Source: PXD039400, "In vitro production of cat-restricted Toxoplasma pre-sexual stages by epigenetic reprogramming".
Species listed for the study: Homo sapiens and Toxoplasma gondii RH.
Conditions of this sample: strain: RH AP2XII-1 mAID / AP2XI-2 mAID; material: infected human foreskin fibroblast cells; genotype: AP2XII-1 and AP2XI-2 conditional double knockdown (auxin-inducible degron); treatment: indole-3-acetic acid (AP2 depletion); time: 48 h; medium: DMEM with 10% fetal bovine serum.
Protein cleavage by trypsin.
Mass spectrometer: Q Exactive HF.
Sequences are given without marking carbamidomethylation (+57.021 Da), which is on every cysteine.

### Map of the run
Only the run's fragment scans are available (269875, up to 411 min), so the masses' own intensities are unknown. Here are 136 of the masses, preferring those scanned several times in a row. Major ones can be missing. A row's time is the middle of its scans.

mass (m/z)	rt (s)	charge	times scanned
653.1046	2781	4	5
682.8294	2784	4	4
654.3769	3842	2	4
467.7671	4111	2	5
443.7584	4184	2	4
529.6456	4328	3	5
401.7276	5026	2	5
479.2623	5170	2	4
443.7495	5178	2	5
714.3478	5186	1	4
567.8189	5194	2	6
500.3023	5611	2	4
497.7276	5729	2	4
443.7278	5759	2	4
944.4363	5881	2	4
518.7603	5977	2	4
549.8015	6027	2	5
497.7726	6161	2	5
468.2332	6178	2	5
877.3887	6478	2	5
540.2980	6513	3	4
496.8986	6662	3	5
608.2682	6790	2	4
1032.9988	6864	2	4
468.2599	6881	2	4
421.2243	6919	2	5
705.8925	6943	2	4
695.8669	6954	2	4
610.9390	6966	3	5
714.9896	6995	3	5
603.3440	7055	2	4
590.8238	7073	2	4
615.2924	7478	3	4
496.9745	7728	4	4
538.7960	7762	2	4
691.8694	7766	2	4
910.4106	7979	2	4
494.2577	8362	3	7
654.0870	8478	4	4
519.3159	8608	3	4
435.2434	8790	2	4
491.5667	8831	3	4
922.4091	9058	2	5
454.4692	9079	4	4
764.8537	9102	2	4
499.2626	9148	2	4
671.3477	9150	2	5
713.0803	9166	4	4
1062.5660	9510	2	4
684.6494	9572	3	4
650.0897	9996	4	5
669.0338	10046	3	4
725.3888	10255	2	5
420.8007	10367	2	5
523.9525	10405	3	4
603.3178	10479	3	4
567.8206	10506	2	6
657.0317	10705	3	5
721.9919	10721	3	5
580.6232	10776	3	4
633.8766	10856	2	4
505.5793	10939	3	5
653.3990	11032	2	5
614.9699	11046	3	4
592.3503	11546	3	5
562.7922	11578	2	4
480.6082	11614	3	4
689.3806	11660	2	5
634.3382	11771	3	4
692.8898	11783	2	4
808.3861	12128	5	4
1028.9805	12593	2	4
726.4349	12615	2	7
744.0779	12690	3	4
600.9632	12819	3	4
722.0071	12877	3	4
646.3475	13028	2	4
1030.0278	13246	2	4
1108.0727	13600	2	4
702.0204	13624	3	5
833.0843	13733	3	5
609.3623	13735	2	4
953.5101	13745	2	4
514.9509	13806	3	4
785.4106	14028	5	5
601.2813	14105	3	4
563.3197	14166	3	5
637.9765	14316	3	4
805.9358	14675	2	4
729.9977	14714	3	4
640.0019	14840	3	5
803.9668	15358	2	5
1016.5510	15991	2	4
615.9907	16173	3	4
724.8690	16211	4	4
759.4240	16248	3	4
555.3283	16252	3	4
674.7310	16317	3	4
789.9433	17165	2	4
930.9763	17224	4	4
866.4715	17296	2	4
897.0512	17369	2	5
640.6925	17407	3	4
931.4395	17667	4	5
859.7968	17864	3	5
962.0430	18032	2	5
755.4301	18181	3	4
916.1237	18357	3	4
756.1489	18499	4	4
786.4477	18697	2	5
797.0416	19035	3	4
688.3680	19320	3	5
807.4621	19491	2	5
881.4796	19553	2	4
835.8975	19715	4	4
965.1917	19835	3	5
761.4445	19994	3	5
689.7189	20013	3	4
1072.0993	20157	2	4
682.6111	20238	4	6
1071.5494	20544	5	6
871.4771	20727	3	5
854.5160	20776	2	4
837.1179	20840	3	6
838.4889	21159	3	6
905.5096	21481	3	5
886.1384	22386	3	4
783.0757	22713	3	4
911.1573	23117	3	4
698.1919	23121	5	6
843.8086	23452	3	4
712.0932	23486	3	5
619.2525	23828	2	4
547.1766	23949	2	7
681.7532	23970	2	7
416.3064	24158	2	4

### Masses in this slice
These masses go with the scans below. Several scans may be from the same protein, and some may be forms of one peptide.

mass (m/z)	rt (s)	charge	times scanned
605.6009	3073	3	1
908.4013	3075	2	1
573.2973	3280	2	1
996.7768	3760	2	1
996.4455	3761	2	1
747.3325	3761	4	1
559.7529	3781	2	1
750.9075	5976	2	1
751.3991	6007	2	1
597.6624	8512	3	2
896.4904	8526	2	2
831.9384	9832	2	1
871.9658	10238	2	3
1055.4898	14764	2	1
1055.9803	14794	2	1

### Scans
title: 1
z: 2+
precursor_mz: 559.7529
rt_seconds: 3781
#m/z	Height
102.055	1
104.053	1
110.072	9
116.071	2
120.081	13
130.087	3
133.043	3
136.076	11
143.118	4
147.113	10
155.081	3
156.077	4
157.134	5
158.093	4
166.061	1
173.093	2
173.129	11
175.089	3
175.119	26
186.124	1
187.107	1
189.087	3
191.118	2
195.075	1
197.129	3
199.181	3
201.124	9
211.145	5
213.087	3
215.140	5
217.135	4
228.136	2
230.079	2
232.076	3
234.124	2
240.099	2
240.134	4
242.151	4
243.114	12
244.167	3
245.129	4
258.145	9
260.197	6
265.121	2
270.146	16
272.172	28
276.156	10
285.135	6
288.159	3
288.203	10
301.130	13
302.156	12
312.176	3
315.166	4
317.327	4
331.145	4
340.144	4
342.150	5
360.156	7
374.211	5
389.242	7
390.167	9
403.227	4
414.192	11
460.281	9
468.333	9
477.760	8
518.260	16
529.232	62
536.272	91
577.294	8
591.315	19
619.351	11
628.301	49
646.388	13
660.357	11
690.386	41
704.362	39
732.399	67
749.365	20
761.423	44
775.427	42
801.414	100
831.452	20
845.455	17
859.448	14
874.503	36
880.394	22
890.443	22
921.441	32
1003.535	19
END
Candidates:
1. [-17.0265]-QTFMVGCHR (very low, 25%)
Peak labels: [(529.232, "y4"), (628.301, "y5"), (175.119, "y1"), (120.081, "imm F"), (110.072, "imm H"), (360.156, "b3"), (342.150, "b3-H2O"), (158.093, "y1-NH3"), (312.176, "y2"), (213.087, "b2"), (133.043, "imm C(cam)"), (265.121, "y4²⁺"), (195.075, "b2-H2O"), (104.053, "imm M")]

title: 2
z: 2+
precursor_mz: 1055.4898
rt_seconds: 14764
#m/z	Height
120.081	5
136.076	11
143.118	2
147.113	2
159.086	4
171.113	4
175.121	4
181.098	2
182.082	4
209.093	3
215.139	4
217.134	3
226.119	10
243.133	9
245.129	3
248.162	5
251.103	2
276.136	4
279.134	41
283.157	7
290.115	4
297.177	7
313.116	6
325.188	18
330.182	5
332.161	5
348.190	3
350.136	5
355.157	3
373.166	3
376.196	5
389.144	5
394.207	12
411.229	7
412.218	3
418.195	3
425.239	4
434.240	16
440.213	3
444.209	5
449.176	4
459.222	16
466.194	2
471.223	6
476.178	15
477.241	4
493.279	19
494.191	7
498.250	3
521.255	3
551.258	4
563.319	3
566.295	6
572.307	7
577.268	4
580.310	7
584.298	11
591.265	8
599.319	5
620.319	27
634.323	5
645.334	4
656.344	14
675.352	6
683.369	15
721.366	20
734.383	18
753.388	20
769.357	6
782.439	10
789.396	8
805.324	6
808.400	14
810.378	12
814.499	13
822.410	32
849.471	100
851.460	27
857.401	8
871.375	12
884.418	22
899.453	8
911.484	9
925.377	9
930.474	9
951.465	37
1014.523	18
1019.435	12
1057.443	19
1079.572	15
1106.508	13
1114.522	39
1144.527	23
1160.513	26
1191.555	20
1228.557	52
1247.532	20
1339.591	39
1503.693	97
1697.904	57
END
Candidates:
1. DAYSGIFQNYETTWWTK (very high, 99%)
Peak labels: [(1503.693, "y11"), (1228.557, "y9"), (1114.522, "y8"), (1339.591, "y10-NH3"), (951.465, "y7"), (822.410, "y6"), (620.319, "y4"), (721.366, "y5"), (434.240, "y3"), (476.178, "b5-H2O"), (136.076, "imm Y"), (494.191, "b5"), (248.162, "y2"), (120.081, "imm F"), (350.136, "b3"), (466.194, "a5"), (147.113, "y1")]

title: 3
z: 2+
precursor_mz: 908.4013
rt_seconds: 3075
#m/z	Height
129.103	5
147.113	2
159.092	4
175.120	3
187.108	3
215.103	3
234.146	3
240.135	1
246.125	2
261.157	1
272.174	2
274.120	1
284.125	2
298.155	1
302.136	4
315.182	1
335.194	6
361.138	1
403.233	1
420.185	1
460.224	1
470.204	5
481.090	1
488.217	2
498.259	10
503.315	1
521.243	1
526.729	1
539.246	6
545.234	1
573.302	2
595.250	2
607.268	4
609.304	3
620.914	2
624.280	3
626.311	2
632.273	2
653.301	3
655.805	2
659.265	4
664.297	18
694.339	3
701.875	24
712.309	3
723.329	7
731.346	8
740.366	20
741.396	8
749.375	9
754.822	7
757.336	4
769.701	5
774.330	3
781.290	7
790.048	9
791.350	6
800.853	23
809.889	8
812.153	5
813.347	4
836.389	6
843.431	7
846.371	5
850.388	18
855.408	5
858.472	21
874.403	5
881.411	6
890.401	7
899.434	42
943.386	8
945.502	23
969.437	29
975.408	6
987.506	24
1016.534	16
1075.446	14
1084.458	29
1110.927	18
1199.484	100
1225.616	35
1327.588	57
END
Candidates:
1. DVSWKDDGGDNQYTSK isolated at M+1 (very high, 99%)
Peak labels: [(1199.484, "y11"), (1327.588, "y12"), (1084.458, "y10"), (969.437, "y9"), (800.853, "y14²⁺"), (740.366, "y6"), (664.297, "y12²⁺"), (850.388, "y15²⁺"), (1075.446, "b10"), (498.259, "y4"), (943.386, "b9-NH3"), (731.346, "b6"), (723.329, "y6-NH3"), (335.194, "y3"), (470.204, "b4-H2O"), (129.103, "y1-H2O"), (846.371, "b7"), (159.092, "imm W"), (302.136, "b3"), (757.336, "y13²⁺"), (659.265, "b12²⁺"), (609.304, "y5-NH3"), (234.146, "y2"), (187.108, "a2"), (215.103, "b2"), (284.125, "b3-H2O"), (488.217, "b4"), (595.250, "b11²⁺"), (626.311, "y5"), (147.113, "y1"), (246.125, "int SW-CO"), (460.224, "a4"), (315.182, "int WK"), (274.120, "int SW")]

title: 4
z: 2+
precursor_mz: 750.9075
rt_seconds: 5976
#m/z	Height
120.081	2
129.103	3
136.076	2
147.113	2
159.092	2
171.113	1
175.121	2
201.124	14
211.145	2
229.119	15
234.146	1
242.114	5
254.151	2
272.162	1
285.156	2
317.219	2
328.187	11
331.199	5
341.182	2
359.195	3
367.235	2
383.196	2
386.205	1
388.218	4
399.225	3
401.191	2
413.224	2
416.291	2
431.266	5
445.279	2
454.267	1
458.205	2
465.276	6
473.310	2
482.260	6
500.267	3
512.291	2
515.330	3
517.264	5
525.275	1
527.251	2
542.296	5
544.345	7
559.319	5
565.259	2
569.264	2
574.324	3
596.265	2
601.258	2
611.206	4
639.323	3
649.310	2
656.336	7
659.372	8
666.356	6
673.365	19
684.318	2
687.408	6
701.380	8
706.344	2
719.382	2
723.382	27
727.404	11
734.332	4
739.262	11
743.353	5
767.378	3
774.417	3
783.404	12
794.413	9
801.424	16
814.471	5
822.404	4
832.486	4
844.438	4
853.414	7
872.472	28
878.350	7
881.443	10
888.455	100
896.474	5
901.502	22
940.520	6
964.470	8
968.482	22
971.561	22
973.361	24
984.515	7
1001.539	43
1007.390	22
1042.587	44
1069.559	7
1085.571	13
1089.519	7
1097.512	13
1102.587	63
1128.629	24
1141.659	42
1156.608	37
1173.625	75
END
Candidates:
1. DLVATLSQNQNGLK (very high, 99%)
Peak labels: [(888.455, "y8"), (1173.625, "y11"), (1102.587, "y10"), (1001.539, "y9"), (1156.608, "y11-NH3"), (673.365, "y6"), (801.424, "y7"), (229.119, "b2"), (201.124, "a2"), (1085.571, "y10-NH3"), (328.187, "b3"), (656.336, "y6-NH3"), (984.515, "y9-NH3"), (482.260, "b5-H2O"), (431.266, "y4"), (542.296, "y5-NH3"), (559.319, "y5"), (399.225, "b4"), (129.103, "y1-H2O"), (147.113, "y1"), (317.219, "y3"), (254.151, "int VAT-H2O"), (285.156, "int NGL"), (272.162, "int VAT"), (171.113, "int VA")]
Further peaks fit a co-eluting peptide: TTGVVAVNVDAGGIVK/2 at m/z 750.43, with b4 359.195, y4 416.291, y5 473.310, y6 544.345, y7 659.372, y11 1042.587, y12 1141.659

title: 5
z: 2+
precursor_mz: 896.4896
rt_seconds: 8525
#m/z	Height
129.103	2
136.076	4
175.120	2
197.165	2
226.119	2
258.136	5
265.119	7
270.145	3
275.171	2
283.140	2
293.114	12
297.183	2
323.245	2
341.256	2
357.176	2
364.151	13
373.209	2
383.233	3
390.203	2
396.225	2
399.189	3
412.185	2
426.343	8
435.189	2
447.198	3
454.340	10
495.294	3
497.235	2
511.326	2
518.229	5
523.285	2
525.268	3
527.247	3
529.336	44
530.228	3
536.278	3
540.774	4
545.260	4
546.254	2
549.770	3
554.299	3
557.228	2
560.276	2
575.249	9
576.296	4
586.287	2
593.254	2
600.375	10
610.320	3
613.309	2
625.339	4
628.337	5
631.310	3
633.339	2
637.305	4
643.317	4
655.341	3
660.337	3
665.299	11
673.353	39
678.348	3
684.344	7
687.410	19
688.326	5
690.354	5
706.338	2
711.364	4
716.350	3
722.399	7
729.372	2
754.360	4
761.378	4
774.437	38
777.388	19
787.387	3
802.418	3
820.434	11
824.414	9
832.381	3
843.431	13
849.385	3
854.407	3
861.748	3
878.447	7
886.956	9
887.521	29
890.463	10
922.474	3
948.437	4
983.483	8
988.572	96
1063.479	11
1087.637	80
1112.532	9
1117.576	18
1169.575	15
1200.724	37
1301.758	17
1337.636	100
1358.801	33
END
Candidates:
1. KLVIPQEYFPSVDQK isolated at M+1 (very high, 99%)
Peak labels: [(1337.636, "y11"), (673.353, "y6"), (820.434, "y7"), (454.340, "b4"), (1112.532, "y9"), (983.483, "y8"), (426.343, "a4"), (518.229, "int PQEY"), (136.076, "imm Y"), (576.296, "y5"), (527.247, "int PSVDQ"), (655.341, "y6-H2O"), (802.418, "y7-H2O"), (399.189, "int PSVD"), (323.245, "b3-H2O"), (341.256, "b3"), (129.103, "y1-H2O"), (390.203, "y3"), (275.171, "y2")]

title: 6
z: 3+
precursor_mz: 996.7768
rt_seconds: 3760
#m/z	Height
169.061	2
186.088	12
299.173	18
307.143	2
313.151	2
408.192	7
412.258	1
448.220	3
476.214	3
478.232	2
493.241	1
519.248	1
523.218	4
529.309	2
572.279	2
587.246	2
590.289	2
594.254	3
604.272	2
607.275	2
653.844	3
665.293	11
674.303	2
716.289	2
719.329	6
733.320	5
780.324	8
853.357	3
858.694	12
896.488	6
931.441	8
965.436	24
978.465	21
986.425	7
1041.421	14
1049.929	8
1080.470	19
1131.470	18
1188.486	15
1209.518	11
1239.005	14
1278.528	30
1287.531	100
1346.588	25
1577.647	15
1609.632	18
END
Candidates:
1. GQILPTNYQETYCAHEDGKDAADTCK isolated at M+3 (very high, 99%)
Peak labels: [(1287.531, "y22²⁺"), (1278.528, "y22-H2O²⁺"), (1346.588, "y12"), (965.436, "y9"), (1080.470, "y10"), (1131.470, "y19²⁺"), (299.173, "b3"), (1188.486, "y20²⁺"), (1577.647, "y14"), (1239.005, "y21²⁺"), (1041.421, "y18-NH3²⁺"), (186.088, "b2"), (1209.518, "y11"), (665.293, "y6"), (1049.929, "y18²⁺"), (780.324, "y7"), (408.192, "y3"), (733.320, "int PTNYQE"), (523.218, "y4"), (476.214, "int PTNY"), (594.254, "y5"), (169.061, "b2-NH3"), (604.272, "int PTNYQ"), (307.143, "y2"), (313.151, "int PTN"), (412.258, "b4")]

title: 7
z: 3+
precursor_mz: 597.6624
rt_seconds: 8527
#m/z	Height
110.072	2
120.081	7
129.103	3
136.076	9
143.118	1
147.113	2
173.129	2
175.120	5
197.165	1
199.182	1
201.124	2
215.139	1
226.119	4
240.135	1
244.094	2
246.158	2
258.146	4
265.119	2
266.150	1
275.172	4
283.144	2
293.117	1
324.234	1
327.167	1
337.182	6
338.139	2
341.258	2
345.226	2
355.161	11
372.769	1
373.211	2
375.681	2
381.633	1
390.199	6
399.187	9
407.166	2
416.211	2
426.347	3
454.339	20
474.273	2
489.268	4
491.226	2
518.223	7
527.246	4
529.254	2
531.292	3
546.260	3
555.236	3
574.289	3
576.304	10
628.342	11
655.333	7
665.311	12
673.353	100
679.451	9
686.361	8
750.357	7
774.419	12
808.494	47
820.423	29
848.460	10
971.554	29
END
Candidates:
1. KLVIPQEYFPSVDQK (very high, 99%)
Peak labels: [(673.353, "y6"), (808.494, "b7"), (820.423, "y7"), (971.554, "b8"), (454.339, "b4"), (355.161, "int PQE"), (576.304, "y5"), (136.076, "imm Y"), (679.451, "b6"), (399.187, "int PSVD"), (518.223, "int PQEY"), (120.081, "imm F"), (337.182, "y6²⁺"), (390.199, "y3"), (275.172, "y2"), (527.246, "int PSVDQ"), (226.119, "int PQ"), (489.268, "y4"), (258.146, "y2-NH3"), (426.347, "a4"), (129.103, "y1-H2O"), (244.094, "int DQ"), (147.113, "y1"), (341.258, "b3")]

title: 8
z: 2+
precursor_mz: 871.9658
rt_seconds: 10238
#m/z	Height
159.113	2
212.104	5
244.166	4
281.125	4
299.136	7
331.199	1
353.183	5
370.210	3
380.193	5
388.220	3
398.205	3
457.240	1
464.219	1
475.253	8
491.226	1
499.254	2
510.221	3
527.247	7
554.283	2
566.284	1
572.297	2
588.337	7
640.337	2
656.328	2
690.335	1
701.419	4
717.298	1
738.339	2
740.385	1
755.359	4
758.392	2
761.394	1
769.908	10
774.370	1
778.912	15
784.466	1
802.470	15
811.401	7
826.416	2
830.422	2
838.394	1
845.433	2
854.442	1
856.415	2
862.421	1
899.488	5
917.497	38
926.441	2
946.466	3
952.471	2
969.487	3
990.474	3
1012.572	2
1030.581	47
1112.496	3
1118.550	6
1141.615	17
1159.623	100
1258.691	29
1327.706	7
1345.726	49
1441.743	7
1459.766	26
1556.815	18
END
Candidates:
1. SVPNSVEIDTLLSGSPK (very high, 99%)
Peak labels: [(1159.623, "y11"), (1345.726, "y13"), (1030.581, "y10"), (917.497, "y9"), (1258.691, "y12"), (1459.766, "y14"), (1556.815, "y15"), (1141.615, "y11-H2O"), (778.912, "y15²⁺"), (802.470, "y8"), (769.908, "y15-H2O²⁺"), (475.253, "y5"), (588.337, "y6"), (1327.706, "y13-H2O"), (299.136, "int PNS"), (527.247, "int PNSVE"), (899.488, "y9-H2O"), (212.104, "int PN"), (380.193, "b4-H2O"), (701.419, "y7"), (244.166, "y2"), (281.125, "int PNS-H2O"), (370.210, "y4-H2O"), (398.205, "b4"), (388.220, "y4"), (1012.572, "y10-H2O"), (159.113, "a2"), (457.240, "y5-H2O"), (331.199, "y3")]

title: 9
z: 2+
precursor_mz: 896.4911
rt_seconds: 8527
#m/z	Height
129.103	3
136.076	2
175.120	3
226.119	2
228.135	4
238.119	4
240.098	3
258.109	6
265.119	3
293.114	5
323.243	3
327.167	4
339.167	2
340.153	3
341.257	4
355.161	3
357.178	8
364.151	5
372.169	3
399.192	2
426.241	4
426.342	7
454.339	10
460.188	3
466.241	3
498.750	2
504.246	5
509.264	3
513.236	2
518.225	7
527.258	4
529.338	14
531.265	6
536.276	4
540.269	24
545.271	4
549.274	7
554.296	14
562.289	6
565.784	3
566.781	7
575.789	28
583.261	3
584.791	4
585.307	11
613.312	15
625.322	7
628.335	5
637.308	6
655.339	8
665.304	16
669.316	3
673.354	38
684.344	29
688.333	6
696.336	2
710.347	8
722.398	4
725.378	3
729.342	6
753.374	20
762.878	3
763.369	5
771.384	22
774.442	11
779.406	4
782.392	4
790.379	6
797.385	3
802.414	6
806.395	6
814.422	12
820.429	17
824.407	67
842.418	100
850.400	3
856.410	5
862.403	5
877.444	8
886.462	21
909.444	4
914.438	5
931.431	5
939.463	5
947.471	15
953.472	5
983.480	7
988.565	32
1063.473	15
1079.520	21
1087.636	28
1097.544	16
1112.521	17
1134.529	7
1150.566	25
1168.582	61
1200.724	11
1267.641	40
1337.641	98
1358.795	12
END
Candidates:
1. KLVIPQEYFPSVDQK isolated at M+1 (low, 40%)
Peak labels: [(1337.641, "y11"), (673.354, "y6"), (820.429, "y7"), (1112.521, "y9"), (814.422, "b14-NH3²⁺"), (454.339, "b4"), (655.339, "y6-H2O"), (426.342, "a4"), (983.480, "y8"), (802.414, "y7-H2O"), (341.257, "b3"), (669.316, "y11²⁺"), (323.243, "b3-H2O"), (129.103, "y1-H2O"), (136.076, "imm Y")]

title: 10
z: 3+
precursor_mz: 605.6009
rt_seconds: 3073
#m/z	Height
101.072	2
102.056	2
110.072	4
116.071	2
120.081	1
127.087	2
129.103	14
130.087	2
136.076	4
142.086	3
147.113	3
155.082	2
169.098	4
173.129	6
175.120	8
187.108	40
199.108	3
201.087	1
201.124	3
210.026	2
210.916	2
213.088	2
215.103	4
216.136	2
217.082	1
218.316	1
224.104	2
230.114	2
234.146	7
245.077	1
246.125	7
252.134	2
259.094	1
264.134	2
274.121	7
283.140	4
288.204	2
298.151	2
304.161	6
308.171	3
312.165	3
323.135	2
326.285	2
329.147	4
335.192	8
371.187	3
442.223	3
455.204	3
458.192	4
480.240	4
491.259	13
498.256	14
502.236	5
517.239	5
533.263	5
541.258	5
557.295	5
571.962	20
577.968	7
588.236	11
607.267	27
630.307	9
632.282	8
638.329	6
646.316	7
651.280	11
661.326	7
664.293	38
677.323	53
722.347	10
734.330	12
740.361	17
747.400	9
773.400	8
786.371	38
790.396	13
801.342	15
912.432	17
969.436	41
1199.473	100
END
Candidates:
1. DVSWKDDGGDNQYTSK (very high, 99%)
Peak labels: [(1199.473, "y11"), (969.436, "y9"), (187.108, "a2"), (664.293, "y12²⁺"), (740.361, "y6"), (129.103, "y1-H2O"), (498.256, "y4"), (722.347, "y6-H2O"), (335.192, "y3"), (234.146, "y2"), (517.239, "int SWKD"), (215.103, "b2"), (136.076, "imm Y"), (480.240, "y4-H2O"), (147.113, "y1"), (130.087, "y1-NH3"), (216.136, "y2-H2O"), (101.072, "imm Q")]

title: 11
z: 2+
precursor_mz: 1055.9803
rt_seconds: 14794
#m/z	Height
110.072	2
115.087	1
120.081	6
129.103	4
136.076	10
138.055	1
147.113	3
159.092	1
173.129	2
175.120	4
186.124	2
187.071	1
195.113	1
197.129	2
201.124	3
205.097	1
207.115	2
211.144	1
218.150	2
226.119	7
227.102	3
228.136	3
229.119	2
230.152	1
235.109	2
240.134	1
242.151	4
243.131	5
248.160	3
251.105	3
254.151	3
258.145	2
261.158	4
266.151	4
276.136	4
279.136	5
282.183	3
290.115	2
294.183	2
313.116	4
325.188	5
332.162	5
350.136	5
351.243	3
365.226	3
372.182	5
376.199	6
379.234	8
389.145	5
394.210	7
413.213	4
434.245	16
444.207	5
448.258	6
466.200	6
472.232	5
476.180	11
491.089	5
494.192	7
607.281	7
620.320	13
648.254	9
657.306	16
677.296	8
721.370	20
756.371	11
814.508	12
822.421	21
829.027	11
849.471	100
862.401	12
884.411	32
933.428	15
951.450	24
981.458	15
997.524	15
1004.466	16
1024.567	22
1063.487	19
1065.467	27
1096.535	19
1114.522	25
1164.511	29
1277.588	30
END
Relative to scan 2, the neutral mass is about 0.98 Da heavier. Shared peaks include that scan's y1, y2, y3, y4, y5, y6, y7 and y8.
Candidates:
1. DAYSGIFQN[+0.9840]YETTWWTK (low, 50%)
2. DAYSGIFQNYETTWWTK isolated at M+1 (very low, 30%)
3. DAYSGIFQ[+0.9840]NYETTWWTK (very low, 10%)
Peak labels (best match): [(1114.522, "y8"), (951.450, "y7"), (822.421, "y6"), (721.370, "y5"), (434.245, "y3"), (620.320, "y4"), (476.180, "b5-H2O"), (136.076, "imm Y"), (494.192, "b5"), (607.281, "b6"), (120.081, "imm F"), (350.136, "b3"), (129.103, "y1-H2O"), (248.160, "y2"), (147.113, "y1"), (258.145, "int SGI"), (159.092, "imm W"), (230.152, "y2-H2O"), (240.134, "int SGI-H2O"), (187.071, "b2")]

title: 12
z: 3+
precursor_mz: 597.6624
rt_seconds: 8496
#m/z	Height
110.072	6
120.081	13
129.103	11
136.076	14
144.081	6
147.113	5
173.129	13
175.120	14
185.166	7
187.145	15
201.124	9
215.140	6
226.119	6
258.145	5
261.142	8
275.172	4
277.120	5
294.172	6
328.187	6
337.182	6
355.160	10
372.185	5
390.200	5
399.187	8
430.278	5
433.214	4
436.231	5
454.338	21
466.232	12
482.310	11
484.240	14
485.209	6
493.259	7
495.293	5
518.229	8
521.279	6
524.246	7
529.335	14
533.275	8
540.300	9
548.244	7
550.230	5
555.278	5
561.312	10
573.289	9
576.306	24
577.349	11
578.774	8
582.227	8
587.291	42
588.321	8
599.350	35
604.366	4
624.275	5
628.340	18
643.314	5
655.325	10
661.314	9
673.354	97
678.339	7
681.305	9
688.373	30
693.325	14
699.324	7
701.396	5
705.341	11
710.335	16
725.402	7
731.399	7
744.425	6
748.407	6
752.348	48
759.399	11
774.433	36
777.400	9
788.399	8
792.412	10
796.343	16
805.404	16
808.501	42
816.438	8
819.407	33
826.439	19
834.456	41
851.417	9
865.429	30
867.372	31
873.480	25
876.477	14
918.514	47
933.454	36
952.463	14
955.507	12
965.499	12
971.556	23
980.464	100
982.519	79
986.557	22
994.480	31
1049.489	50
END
Same precursor as scan 7. Recurring here: that scan's b7, b8, y1, y2, y3, y5, y6 and y6²⁺.
Candidates:
1. KLVIPQEYFPSVDQK (very high, 99%)
Peak labels: [(673.354, "y6"), (808.501, "b7"), (576.306, "y5"), (971.556, "b8"), (454.338, "b4"), (136.076, "imm Y"), (120.081, "imm F"), (129.103, "y1-H2O"), (337.182, "y6²⁺"), (258.145, "y2-NH3"), (701.396, "b12²⁺"), (390.200, "y3"), (372.185, "y3-H2O"), (147.113, "y1"), (275.172, "y2")]

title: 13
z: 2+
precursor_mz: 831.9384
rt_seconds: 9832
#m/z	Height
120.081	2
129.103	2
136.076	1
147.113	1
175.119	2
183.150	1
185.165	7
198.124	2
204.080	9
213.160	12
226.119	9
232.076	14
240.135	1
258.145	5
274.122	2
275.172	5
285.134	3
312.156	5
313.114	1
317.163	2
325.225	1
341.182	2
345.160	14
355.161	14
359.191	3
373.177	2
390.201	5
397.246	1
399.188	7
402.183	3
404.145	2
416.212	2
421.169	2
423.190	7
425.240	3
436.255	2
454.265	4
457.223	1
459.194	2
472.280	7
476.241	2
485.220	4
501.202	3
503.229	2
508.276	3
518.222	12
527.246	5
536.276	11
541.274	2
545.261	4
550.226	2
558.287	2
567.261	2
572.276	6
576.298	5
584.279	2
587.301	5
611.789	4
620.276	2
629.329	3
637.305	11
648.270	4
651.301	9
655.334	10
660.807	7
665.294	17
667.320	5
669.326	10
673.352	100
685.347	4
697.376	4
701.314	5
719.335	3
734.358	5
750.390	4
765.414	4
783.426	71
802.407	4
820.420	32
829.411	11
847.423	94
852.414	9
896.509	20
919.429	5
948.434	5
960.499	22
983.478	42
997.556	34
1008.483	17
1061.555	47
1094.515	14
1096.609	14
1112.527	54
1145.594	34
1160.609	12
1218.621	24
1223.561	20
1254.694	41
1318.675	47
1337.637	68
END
Compared with scan 7, this peptide measures about 128.10 Da lighter. Recurring here: that scan's y1, y2, y3, y5, y6 and y7. Shifted by that mass: that scan's b3 to 213.160 (b2 here).
Candidates:
1. LVIPQEYFPSVDQK (high, 90%)
Peak labels: [(673.352, "y6"), (1337.637, "y11"), (1112.527, "y9"), (983.478, "y8"), (820.420, "y7"), (1223.561, "y10-NH3"), (665.294, "int PQEYF"), (355.161, "int PQE"), (1094.515, "y9-H2O"), (518.222, "int PQEY"), (213.160, "b2"), (669.326, "y11²⁺"), (399.188, "int PSVD"), (185.165, "a2"), (660.807, "y11-NH3²⁺"), (258.145, "y2-NH3"), (390.201, "y3"), (576.298, "y5"), (275.172, "y2"), (527.246, "int PSVDQ"), (611.789, "y10-H2O²⁺"), (802.407, "y7-H2O"), (120.081, "imm F"), (558.287, "y5-H2O"), (373.177, "y3-NH3"), (129.103, "y1-H2O"), (421.169, "int QEY"), (147.113, "y1"), (136.076, "imm Y")]
Further peaks fit a co-eluting peptide: CAIGTVTLPVDLM[+15.9949]EK/2 at m/z 831.93, with b2 232.076, b3 345.160, b4 402.183, y3 423.190, b5 503.229, y4 536.276, y5 651.301, y7 847.423, y9 1061.555

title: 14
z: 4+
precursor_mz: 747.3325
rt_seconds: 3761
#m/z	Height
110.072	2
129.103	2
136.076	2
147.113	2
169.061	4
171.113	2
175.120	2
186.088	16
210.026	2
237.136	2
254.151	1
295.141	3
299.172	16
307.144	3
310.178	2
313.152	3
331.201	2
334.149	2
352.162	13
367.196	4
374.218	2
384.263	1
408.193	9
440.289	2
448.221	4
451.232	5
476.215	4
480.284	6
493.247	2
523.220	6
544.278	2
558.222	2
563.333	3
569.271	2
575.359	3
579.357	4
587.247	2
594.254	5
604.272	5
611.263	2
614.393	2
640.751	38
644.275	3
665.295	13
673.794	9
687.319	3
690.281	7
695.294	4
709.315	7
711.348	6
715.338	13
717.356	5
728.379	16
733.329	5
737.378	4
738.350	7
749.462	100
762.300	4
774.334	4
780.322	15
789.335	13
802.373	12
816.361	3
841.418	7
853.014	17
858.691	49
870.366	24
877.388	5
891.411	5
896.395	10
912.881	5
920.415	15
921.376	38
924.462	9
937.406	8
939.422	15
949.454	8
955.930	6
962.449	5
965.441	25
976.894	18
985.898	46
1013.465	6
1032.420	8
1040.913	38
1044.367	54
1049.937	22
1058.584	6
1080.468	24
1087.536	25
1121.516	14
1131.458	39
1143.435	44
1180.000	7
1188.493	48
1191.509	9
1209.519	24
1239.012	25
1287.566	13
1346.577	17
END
Candidates:
1. GQILPTNYQETYCAHEDGKDAADTCK isolated at M+1 (very high, 98%)
Peak labels: [(858.691, "y22³⁺"), (1188.493, "y20²⁺"), (985.898, "y17²⁺"), (1131.458, "y19²⁺"), (1040.913, "y18-H2O²⁺"), (921.376, "y16²⁺"), (965.441, "y9"), (1239.012, "y21²⁺"), (1080.468, "y10"), (1209.519, "y11"), (1049.937, "y18²⁺"), (976.894, "y17-H2O²⁺"), (1346.577, "y12"), (186.088, "b2"), (299.172, "b3"), (780.322, "y7"), (665.295, "y6"), (789.335, "y14²⁺"), (896.395, "y23³⁺"), (408.193, "y3"), (673.794, "y12²⁺"), (1191.509, "y11-H2O"), (709.315, "y13²⁺"), (523.220, "y4"), (594.254, "y5"), (604.272, "int PTNYQ"), (774.334, "b20³⁺"), (762.300, "y7-H2O"), (476.215, "int PTNY"), (169.061, "b2-NH3"), (307.144, "y2"), (295.141, "int PTN-H2O"), (313.152, "int PTN"), (136.076, "imm Y"), (147.113, "y1"), (110.072, "imm H"), (129.103, "y1-H2O")]

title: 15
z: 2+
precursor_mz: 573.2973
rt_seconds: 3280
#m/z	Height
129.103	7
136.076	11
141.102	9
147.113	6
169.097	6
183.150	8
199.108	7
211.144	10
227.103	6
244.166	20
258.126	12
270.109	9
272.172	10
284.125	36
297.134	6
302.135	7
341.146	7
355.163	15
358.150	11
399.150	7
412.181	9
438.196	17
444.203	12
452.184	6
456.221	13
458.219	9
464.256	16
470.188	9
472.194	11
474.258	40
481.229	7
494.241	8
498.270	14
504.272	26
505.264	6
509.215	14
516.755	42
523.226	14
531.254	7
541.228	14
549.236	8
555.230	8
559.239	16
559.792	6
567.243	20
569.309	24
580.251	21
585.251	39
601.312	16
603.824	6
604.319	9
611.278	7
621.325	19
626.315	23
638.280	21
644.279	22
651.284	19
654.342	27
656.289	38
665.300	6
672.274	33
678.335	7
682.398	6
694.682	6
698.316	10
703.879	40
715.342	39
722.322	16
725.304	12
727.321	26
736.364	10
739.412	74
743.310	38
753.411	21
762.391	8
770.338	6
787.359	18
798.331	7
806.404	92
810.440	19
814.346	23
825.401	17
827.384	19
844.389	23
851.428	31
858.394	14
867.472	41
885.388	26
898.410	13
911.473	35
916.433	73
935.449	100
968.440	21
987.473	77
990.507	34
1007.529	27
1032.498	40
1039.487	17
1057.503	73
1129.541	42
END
Candidates:
1. IPEGQFPTEK (very high, 99%)
Peak labels: [(935.449, "y8"), (806.404, "y7"), (516.755, "y9²⁺"), (1032.498, "y9"), (474.258, "y4"), (621.325, "y5"), (211.144, "b2"), (183.150, "a2"), (129.103, "y1-H2O"), (147.113, "y1")]

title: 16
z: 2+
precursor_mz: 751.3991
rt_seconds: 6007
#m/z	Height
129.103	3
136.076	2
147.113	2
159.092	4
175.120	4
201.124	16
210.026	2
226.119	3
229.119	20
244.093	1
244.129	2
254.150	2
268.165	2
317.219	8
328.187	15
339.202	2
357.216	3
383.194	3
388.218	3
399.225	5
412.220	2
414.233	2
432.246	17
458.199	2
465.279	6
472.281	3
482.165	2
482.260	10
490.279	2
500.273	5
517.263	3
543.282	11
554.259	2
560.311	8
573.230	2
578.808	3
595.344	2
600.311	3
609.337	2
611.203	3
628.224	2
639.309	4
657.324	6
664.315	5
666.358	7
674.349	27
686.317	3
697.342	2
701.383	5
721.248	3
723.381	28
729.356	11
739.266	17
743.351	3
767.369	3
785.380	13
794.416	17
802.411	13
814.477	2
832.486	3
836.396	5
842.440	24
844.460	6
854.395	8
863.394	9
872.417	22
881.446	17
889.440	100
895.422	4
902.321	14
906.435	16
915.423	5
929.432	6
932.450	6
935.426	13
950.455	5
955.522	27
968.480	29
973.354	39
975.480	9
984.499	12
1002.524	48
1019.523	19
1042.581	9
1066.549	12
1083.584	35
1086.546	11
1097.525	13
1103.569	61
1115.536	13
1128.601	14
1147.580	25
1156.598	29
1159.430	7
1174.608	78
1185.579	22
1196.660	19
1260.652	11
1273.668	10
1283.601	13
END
Against scan 4, the neutral mass is about 0.98 Da heavier. Shared peaks include that scan's b2, b3, b4, y1 and y3. Shifted by that mass: scan 4's y4 to 432.246, y5 to 560.311, y6 to 674.349, y7 to 802.411, y8 to 889.440.
Candidates:
1. DLVATLSQNQN[+0.9840]GLK (very high, 99%)
Peak labels: [(889.440, "y8"), (1174.608, "y11"), (1103.569, "y10"), (1002.524, "y9"), (1156.598, "y11-H2O"), (674.349, "y6"), (1185.579, "b11"), (872.417, "y8-NH3"), (229.119, "b2"), (432.246, "y4"), (201.124, "a2"), (328.187, "b3"), (802.411, "y7"), (785.380, "y7-NH3"), (1086.546, "y10-NH3"), (543.282, "y5-NH3"), (1273.668, "y12"), (482.260, "b5-H2O"), (317.219, "y3"), (560.311, "y5"), (657.324, "y6-NH3"), (399.225, "b4"), (500.273, "b5"), (129.103, "y1-H2O"), (578.808, "y11-H2O²⁺"), (472.281, "a5"), (414.233, "y4-H2O"), (595.344, "b6-H2O"), (147.113, "y1"), (458.199, "int SQNQ"), (244.093, "int QN[+0.9840]")]

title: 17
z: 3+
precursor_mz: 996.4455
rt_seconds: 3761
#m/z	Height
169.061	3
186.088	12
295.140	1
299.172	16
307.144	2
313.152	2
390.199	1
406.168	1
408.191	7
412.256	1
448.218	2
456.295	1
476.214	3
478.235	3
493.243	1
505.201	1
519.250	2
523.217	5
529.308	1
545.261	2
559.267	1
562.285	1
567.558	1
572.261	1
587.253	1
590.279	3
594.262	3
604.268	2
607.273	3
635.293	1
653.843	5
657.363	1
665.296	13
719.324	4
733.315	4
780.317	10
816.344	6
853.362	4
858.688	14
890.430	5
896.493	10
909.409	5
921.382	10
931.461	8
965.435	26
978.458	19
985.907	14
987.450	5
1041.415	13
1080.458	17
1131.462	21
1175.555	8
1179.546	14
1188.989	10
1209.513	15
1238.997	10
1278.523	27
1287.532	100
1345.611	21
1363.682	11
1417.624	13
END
Candidates:
1. GQILPTNYQETYCAHEDGKDAADTCK isolated at M+2 (very high, 99%)
Peak labels: [(1287.532, "y22²⁺"), (1278.523, "y22-H2O²⁺"), (965.435, "y9"), (1131.462, "y19²⁺"), (1080.458, "y10"), (299.172, "b3"), (1209.513, "y11"), (985.907, "y17²⁺"), (665.296, "y6"), (1041.415, "y18-NH3²⁺"), (1417.624, "y13"), (186.088, "b2"), (921.382, "y16²⁺"), (1238.997, "y21²⁺"), (780.317, "y7"), (408.191, "y3"), (523.217, "y4"), (733.315, "int PTNYQE"), (476.214, "int PTNY"), (594.262, "y5"), (169.061, "b2-NH3"), (313.152, "int PTN"), (307.144, "y2"), (295.140, "int PTN-H2O"), (505.201, "y4-H2O"), (412.256, "b4")]

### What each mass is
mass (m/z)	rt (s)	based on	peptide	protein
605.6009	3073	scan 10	DVSWKDDGGDNQYTSK	SAG-related sequence SRS30A (A0A7J6K6C2)
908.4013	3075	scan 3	DVSWKDDGGDNQYTSK isolated at M+1	SAG-related sequence SRS30A (A0A7J6K6C2)
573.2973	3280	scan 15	IPEGQFPTEK	SAG-related sequence SRS30A (A0A7J6K6C2)
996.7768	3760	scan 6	GQILPTNYQETYCAHEDGKDAADTCK isolated at M+3	SAG-related sequence SRS30A (A0A7J6K6C2)
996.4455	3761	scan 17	GQILPTNYQETYCAHEDGKDAADTCK isolated at M+2	SAG-related sequence SRS30A (A0A7J6K6C2)
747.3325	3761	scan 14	GQILPTNYQETYCAHEDGKDAADTCK isolated at M+1	SAG-related sequence SRS30A (A0A7J6K6C2)
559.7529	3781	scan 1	[-17.0265]-QTFMVGCHR (only a guess)	SAG-related sequence SRS30A (A0A7J6K6C2), if the peptide is right
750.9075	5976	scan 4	DLVATLSQNQNGLK	SAG-related sequence SRS30A (A0A7J6K6C2)
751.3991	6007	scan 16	DLVATLSQNQN[+0.9840]GLK	SAG-related sequence SRS30A (A0A7J6K6C2)
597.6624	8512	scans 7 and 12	KLVIPQEYFPSVDQK	SAG-related sequence SRS30A (A0A7J6K6C2)
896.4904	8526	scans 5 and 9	KLVIPQEYFPSVDQK isolated at M+1	SAG-related sequence SRS30A (A0A7J6K6C2)
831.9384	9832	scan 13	LVIPQEYFPSVDQK	SAG-related sequence SRS30A (A0A7J6K6C2)
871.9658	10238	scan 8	SVPNSVEIDTLLSGSPK	SAG-related sequence SRS30A (A0A7J6K6C2)
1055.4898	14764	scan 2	DAYSGIFQNYETTWWTK	SAG-related sequence SRS30A (A0A7J6K6C2)
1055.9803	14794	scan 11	DAYSGIFQN[+0.9840]YETTWWTK (uncertain)	SAG-related sequence SRS30A (A0A7J6K6C2)

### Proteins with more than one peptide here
- Scans 2, 3, 4, 5, 6, 7, 8, 10, 11, 12, 13, 14, 15, 16 and 17: 8 peptides of SAG-related sequence SRS30A (TGRH88_078790, A0A7J6K6C2, Toxoplasma gondii). These scans cover residues 62-75, 113-160, 227-269 and 282-291 of its 362 residues. Scans 1 and 9 may belong here too.